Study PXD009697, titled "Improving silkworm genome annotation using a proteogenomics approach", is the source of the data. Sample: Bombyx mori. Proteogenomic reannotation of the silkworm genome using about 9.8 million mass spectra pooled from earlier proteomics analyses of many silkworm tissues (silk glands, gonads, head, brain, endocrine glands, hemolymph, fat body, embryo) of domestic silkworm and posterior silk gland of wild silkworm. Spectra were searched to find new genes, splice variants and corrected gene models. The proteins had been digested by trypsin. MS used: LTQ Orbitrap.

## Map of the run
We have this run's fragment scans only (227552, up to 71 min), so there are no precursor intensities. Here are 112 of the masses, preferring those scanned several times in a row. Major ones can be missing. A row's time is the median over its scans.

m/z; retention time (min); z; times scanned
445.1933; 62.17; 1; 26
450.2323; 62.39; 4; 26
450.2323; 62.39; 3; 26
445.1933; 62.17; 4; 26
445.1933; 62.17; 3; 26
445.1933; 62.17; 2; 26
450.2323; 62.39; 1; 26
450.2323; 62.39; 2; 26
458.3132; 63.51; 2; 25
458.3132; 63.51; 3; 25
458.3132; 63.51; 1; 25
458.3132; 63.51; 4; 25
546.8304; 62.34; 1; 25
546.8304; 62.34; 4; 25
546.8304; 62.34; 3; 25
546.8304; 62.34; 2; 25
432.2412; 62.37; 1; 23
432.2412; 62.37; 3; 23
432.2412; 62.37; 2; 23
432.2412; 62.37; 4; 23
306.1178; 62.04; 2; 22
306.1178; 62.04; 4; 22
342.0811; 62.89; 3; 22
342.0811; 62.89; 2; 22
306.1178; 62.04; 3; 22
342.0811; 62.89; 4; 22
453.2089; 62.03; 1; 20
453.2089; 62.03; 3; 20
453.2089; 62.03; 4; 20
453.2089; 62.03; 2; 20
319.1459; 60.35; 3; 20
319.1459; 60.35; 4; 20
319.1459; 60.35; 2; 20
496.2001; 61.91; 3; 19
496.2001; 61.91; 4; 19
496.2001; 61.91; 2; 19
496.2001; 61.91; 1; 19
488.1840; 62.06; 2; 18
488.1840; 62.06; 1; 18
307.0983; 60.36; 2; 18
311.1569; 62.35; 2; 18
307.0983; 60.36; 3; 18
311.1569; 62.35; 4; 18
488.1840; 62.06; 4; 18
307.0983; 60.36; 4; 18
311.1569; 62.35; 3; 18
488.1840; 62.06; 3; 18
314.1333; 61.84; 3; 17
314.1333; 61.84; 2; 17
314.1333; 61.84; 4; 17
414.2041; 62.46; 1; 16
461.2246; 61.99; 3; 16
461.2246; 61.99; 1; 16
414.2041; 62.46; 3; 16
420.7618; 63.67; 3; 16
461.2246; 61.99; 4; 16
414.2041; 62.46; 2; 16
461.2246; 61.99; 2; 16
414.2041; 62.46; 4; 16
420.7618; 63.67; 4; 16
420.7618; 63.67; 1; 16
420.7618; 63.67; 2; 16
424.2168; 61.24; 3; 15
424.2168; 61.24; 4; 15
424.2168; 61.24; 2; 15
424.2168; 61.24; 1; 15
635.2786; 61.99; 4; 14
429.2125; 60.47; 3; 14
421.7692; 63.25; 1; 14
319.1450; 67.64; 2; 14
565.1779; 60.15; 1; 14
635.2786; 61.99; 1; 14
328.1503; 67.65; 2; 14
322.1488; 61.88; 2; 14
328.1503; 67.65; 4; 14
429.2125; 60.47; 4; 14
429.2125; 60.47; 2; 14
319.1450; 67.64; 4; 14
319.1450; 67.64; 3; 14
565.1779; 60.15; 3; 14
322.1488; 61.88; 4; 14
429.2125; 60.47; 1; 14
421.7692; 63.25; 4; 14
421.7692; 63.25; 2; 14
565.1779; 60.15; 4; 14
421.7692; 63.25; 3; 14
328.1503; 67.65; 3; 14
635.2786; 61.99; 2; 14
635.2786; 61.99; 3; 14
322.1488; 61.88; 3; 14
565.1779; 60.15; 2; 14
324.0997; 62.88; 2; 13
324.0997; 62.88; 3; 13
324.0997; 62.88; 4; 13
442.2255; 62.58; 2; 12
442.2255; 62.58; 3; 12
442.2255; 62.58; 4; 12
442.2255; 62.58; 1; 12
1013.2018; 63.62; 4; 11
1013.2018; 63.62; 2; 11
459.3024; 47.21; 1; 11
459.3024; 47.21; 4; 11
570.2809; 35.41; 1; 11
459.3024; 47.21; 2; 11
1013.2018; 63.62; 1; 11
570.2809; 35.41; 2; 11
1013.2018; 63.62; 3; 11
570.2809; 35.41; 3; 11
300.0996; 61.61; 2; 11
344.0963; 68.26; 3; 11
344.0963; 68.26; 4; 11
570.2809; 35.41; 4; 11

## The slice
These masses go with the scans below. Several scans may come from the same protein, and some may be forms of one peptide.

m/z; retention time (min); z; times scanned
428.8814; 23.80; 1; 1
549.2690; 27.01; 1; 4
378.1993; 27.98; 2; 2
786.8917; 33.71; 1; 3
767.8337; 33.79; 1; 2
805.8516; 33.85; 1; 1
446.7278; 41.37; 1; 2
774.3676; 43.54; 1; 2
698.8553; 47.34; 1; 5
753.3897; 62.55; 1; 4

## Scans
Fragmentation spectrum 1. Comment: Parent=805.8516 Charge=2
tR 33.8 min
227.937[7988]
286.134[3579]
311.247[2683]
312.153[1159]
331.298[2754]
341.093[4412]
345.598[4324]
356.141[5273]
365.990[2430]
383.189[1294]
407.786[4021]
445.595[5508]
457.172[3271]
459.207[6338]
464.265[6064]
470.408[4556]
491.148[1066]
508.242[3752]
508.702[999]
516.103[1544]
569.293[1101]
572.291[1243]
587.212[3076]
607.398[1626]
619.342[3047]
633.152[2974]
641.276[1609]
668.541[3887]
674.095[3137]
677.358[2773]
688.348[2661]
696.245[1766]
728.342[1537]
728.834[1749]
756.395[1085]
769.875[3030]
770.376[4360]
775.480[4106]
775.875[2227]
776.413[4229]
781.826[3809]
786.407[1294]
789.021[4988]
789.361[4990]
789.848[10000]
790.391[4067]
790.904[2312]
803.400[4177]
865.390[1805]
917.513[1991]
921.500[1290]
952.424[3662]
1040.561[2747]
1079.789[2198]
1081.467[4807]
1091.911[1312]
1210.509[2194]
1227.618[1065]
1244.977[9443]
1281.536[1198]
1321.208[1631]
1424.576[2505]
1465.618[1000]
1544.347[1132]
Identified fragments: 312.153 = b3-H2O | 383.189 = b4-H2O | 508.242 = y4 | 641.276 = y11²⁺ | 865.390 = y7 | 952.424 = y8 | 1081.467 = y9 | 1210.509 = y10 | 1281.536 = y11
Possible peptides:
* ETVAEESDQ[+0.9840]LC[+58.0055]LSK: 0.85

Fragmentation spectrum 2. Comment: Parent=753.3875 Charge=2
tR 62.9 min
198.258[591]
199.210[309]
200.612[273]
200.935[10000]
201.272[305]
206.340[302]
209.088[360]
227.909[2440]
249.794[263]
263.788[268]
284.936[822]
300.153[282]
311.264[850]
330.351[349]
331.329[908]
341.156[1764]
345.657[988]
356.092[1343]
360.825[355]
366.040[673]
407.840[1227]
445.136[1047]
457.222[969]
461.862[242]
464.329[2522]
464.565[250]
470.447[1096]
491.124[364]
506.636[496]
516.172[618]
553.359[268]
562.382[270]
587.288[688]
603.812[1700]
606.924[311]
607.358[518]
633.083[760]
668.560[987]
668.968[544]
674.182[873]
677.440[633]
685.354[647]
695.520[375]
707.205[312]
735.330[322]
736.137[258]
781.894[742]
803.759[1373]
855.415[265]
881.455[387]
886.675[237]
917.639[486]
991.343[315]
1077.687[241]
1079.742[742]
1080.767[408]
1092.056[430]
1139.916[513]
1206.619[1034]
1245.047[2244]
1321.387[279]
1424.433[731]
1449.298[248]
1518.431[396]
Identified fragments: -
Possible peptides: unidentified

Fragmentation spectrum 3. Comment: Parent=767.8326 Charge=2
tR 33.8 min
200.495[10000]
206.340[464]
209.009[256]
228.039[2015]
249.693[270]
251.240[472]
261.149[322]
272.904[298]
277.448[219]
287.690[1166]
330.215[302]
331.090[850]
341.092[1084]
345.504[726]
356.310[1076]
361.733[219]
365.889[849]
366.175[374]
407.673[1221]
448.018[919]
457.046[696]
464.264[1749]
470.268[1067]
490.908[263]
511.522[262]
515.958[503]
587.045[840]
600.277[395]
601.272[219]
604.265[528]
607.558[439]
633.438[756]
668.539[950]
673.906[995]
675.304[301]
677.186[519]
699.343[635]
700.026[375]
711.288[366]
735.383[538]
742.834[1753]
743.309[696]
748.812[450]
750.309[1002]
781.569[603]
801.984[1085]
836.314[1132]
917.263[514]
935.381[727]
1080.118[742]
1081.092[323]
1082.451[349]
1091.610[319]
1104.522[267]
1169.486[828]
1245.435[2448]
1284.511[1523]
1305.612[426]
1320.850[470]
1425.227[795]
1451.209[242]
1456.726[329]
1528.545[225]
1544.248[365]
Identified fragments: 366.175 = b3 | 600.277 = b5 | 604.265 = y6 | 675.304 = y7 | 699.343 = b6 | 711.288 = y13²⁺ | 836.314 = y8 | 935.381 = y9 | 1082.451 = y10 | 1169.486 = y11 | 1284.511 = y12
Possible peptides:
* LHDSFVC[+58.0055]AGGQ[+0.9840]EGR: 0.85

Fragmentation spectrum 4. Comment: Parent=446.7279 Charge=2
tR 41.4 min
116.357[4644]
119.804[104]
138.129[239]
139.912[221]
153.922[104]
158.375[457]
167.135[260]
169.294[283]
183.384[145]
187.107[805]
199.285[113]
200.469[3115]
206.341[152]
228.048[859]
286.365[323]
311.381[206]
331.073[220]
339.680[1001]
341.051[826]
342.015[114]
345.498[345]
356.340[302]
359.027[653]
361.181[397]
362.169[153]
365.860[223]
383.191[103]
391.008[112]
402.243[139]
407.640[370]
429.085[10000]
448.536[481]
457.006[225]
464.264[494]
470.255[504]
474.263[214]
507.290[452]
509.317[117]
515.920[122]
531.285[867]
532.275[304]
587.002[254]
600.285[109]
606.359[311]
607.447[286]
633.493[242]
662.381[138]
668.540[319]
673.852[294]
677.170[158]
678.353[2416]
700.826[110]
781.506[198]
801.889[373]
Identified fragments: 187.107 = a2 | 339.680 = y6²⁺ | 361.181 = y3 | 362.169 = b3 | 474.263 = y4 | 531.285 = y5 | 532.275 = b5 | 678.353 = y6
Possible peptides:
* DVFGLQ(deam)GR: 0.95

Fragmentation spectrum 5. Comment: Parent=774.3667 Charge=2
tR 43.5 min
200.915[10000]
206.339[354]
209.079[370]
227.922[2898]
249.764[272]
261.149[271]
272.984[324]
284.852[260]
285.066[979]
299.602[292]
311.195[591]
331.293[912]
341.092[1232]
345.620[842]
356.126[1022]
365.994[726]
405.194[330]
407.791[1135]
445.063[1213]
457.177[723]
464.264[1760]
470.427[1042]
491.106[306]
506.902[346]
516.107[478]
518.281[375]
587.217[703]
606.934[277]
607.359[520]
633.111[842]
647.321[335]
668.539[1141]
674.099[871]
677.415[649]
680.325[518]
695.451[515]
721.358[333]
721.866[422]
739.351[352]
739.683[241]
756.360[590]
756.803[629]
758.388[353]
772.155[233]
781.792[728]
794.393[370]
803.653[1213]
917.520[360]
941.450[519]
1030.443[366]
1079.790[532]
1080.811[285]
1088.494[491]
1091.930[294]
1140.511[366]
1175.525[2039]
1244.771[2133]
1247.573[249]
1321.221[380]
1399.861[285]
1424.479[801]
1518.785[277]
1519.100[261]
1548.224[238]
Identified fragments: 405.194 = y3 | 518.281 = y4 | 647.321 = y5 | 680.325 = y11²⁺ | 794.393 = y6 | 941.450 = y7 | 1030.443 = b9 | 1088.494 = y8 | 1175.525 = y9
Possible peptides:
* STAISM(ox)FFELEEK: 0.90

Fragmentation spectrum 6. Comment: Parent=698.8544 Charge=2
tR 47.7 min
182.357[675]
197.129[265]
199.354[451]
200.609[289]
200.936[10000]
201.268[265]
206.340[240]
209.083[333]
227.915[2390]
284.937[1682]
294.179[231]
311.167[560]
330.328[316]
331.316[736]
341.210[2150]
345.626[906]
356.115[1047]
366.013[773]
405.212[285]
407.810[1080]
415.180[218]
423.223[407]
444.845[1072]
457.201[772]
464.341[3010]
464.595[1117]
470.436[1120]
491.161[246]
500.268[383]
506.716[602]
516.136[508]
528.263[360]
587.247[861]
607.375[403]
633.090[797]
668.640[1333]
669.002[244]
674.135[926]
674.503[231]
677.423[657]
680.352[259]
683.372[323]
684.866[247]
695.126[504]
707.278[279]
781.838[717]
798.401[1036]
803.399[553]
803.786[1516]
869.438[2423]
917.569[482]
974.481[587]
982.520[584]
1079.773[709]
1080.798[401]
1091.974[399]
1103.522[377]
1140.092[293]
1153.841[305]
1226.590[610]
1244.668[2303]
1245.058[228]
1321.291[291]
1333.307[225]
Identified fragments: 294.179 = y2 | 405.212 = y3-H2O | 415.180 = b4 | 423.223 = y3 | 500.268 = a5 | 528.263 = b5 | 683.372 = y5 | 798.401 = y6 | 869.438 = y7 | 974.481 = b9 | 982.520 = y8 | 1103.522 = b10 | 1226.590 = y10
Possible peptides:
* VAN(deam)EIADFLEFK: 0.90

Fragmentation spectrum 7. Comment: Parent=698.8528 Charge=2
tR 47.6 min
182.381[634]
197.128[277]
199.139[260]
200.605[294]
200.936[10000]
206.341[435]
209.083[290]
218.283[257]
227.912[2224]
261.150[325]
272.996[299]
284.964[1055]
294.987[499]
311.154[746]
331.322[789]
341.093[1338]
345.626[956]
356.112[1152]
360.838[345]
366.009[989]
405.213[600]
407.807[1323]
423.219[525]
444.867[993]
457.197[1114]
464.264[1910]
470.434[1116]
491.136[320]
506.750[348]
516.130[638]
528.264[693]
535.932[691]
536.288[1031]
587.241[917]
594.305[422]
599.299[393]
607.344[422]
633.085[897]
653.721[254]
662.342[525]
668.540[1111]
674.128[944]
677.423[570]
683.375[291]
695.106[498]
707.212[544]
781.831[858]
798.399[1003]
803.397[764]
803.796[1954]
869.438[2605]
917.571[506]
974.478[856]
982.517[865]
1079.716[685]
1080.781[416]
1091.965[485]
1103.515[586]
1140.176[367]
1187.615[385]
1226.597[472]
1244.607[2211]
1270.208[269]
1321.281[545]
Same precursor as scan 6 and at about the same time. Recurring here: scan 6's b9, b10, y3, y5, y6, y7, y8 and y10.
Identified fragments: 405.213 = y3-H2O | 423.219 = y3 | 528.264 = b5 | 599.299 = b6 | 683.375 = y5 | 798.399 = y6 | 869.438 = y7 | 974.478 = b9 | 982.517 = y8 | 1103.515 = b10 | 1226.597 = y10
Possible peptides:
* VAN(deam)EIADFLEFK: 0.98

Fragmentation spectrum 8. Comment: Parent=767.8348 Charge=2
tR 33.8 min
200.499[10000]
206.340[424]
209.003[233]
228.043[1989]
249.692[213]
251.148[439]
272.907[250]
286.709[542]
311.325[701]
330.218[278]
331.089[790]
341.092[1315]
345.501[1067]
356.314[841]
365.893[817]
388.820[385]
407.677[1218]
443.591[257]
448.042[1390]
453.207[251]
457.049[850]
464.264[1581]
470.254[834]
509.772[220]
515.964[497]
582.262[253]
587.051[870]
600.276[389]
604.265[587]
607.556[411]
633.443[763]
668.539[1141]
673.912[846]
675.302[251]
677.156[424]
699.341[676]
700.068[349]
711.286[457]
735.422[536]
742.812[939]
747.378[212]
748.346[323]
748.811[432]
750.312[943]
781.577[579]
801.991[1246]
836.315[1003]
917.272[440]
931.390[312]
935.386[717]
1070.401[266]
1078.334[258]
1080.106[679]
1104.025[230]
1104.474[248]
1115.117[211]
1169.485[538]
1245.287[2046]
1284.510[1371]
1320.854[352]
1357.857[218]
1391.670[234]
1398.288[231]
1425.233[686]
The same precursor as scan 3 and at about the same time. Shared peaks include that scan's b6, y6, y7, y8, y9, y11, y12 and y13²⁺.
Identified fragments: 251.148 = b2 | 453.207 = b4 | 582.262 = b5-H2O | 600.276 = b5 | 604.265 = y6 | 675.302 = y7 | 699.341 = b6 | 711.286 = y13²⁺ | 836.315 = y8 | 931.390 = b8 | 935.386 = y9 | 1169.485 = y11 | 1284.510 = y12
Possible peptides:
* LHDSFVC[+58.0055]AGGQ[+0.9840]EGR: 0.85

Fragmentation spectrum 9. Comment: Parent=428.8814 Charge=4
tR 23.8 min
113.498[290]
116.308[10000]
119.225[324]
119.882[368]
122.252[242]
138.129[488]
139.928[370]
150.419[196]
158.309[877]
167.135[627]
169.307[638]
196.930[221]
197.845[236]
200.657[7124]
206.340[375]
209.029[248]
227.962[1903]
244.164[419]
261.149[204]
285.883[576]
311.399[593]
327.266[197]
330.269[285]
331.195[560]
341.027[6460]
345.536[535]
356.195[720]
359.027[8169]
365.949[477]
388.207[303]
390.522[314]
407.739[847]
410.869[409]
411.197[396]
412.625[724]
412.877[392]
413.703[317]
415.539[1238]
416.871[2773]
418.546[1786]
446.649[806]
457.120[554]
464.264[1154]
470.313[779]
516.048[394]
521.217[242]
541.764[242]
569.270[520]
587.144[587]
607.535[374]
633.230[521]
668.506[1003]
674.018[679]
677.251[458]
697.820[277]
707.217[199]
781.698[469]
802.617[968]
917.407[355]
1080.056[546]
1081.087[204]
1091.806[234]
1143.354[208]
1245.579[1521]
Identified fragments: -
Possible peptides: unassigned

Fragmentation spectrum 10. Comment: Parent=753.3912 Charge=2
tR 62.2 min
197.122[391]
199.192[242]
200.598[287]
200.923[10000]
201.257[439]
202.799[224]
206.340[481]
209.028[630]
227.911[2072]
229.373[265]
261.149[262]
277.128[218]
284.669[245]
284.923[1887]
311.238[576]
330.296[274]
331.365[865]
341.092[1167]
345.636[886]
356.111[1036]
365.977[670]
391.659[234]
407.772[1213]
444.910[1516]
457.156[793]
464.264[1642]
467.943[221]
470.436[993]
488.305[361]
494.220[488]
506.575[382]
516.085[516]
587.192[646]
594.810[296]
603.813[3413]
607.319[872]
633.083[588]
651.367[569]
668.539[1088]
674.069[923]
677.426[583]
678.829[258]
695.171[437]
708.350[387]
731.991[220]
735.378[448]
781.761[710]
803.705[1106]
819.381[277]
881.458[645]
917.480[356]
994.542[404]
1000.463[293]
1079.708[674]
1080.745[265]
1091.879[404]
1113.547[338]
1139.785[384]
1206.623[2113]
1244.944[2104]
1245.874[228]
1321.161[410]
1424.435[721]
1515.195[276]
Identified fragments: 488.305 = y4 | 494.220 = b5-H2O | 594.810 = y10-H2O²⁺ | 603.813 = y10²⁺ | 651.367 = y5 | 678.829 = b12-H2O²⁺ | 708.350 = b7-H2O | 881.458 = y7 | 994.542 = y8 | 1000.463 = b9-H2O | 1113.547 = b10-H2O | 1206.623 = y10
Possible peptides:
* EGLPDLTQ(deam)YLDKL: 0.85

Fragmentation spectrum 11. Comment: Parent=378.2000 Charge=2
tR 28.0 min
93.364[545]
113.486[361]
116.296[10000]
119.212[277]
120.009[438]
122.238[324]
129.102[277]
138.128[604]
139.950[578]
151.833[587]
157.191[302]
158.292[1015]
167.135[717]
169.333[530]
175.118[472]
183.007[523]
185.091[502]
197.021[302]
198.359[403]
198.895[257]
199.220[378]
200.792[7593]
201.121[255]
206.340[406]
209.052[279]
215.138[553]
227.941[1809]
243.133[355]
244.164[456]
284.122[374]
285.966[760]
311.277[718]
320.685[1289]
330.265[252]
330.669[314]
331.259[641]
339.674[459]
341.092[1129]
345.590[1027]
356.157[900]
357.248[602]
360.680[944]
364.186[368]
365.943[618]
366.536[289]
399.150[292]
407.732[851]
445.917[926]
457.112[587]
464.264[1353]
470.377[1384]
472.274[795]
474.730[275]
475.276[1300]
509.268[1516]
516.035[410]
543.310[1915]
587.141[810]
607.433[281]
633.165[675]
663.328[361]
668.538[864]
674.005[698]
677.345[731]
Identified fragments: 129.102 = y1-H2O | 185.091 = a2 | 244.164 = y2 | 284.122 = b3 | 320.685 = y6²⁺ | 357.248 = y3 | 399.150 = b4 | 472.274 = y4 | 543.310 = y5
Possible peptides:
* N(deam)PADLPK: 0.80

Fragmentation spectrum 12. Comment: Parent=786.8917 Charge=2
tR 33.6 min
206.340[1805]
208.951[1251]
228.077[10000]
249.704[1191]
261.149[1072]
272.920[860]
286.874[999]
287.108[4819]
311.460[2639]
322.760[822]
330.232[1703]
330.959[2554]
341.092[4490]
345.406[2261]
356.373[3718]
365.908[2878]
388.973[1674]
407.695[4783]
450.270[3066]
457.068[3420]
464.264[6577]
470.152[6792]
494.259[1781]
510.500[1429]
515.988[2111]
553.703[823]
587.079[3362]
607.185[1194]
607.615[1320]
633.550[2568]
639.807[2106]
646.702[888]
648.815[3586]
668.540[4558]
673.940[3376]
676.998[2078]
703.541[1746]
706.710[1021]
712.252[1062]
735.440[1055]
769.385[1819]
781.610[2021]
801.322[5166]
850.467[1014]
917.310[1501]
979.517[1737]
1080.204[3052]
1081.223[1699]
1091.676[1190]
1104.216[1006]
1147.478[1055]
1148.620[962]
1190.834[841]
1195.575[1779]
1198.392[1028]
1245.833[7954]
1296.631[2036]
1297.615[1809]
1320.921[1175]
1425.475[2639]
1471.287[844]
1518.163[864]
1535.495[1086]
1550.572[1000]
Identified fragments: 494.259 = y4 | 639.807 = y11-H2O²⁺ | 648.815 = y11²⁺ | 735.440 = y6 | 850.467 = y7 | 979.517 = y8 | 1195.575 = y10 | 1296.631 = y11 | 1297.615 = b11
Possible peptides:
* YLTSEEDLKAFEK: 0.90

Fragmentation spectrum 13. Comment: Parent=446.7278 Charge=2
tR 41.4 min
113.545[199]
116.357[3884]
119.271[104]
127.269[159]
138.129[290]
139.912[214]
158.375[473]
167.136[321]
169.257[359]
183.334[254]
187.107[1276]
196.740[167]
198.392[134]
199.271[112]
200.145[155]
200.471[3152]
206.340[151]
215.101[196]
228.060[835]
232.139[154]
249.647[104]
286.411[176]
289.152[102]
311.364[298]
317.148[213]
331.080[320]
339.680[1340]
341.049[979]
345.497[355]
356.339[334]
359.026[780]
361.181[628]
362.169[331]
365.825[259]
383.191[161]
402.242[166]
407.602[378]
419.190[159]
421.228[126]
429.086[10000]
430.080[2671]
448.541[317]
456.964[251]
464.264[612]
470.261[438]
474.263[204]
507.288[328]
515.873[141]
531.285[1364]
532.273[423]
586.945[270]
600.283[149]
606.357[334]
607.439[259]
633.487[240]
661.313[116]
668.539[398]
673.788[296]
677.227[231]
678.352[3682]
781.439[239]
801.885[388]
The same precursor as scan 4 and at about the same time. The peaks in common include scan 4's b3, b5, y3, y4, y5, y6 and y6²⁺.
Identified fragments: 187.107 = a2 | 215.101 = b2 | 232.139 = y2 | 339.680 = y6²⁺ | 361.181 = y3 | 362.169 = b3 | 419.190 = b4 | 474.263 = y4 | 531.285 = y5 | 532.273 = b5 | 661.313 = b6 | 678.352 = y6
Possible peptides:
* DVFGLQ(deam)GR: 0.98

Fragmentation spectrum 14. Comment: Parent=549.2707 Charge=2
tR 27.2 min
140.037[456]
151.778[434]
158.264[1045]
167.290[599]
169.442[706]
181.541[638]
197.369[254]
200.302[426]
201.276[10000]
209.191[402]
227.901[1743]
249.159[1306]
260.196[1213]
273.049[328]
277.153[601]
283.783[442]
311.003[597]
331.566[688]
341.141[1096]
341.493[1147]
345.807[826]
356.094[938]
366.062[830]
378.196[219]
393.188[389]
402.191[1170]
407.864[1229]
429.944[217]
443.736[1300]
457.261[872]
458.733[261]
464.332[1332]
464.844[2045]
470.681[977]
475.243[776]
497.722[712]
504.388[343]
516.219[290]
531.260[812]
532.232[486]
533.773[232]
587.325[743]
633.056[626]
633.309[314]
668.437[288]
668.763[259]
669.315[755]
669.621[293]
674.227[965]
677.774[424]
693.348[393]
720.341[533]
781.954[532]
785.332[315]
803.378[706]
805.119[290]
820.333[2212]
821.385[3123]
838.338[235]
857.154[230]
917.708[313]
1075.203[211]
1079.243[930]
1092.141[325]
Identified fragments: 249.159 = a2 | 260.196 = y2 | 277.153 = b2 | 378.196 = b3 | 402.191 = y7-H2O²⁺ | 458.733 = y8-H2O²⁺ | 633.309 = y5 | 720.341 = y6 | 803.378 = y7-H2O | 820.333 = b7-H2O | 821.385 = y7 | 838.338 = b7
Possible peptides:
* YLTSEEDLK: 0.50

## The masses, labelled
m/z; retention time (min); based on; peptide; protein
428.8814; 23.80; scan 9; not assigned; -
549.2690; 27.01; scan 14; YLTSEEDLK (only a guess); OBP6, if the peptide is right
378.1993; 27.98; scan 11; N(deam)PADLPK (uncertain); tef2, if the peptide is right
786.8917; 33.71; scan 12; YLTSEEDLKAFEK; OBP6
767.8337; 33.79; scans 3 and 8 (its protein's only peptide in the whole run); LHDSFVC[+58.0055]AGGQ[+0.9840]EGR; Phenoloxidase-activating factor 2 (Q1HPQ5) (rests on one peptide)
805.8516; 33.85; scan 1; ETVAEESDQ[+0.9840]LC[+58.0055]LSK; tef2
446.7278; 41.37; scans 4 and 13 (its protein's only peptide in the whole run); DVFGLQ(deam)GR; Phenoloxidase-activating factor 2 (Q1HPQ5) (rests on one peptide)
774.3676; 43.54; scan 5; STAISM(ox)FFELEEK; tef2
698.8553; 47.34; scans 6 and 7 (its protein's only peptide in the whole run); VAN(deam)EIADFLEFK; Succinate--CoA ligase [GDP-forming] subunit beta, mitochondrial (A0A8R1WKZ5) (rests on one peptide)
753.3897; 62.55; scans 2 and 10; EGLPDLTQ(deam)YLDKL; tef2

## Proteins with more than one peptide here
- Scans 1, 5 and 10: 3 peptides of Translation elongation factor 2 (tef2, Q1HPK6). These scans cover residues 72-84, 567-580 and 832-844 of its 844 residues. Scan 11 may belong here too.
- Scans 3, 4, 8 and 13: 2 peptides of Phenoloxidase-activating factor 2 (733001, Q1HPQ5). These scans cover residues 279-286 and 319-332 of its 399 residues.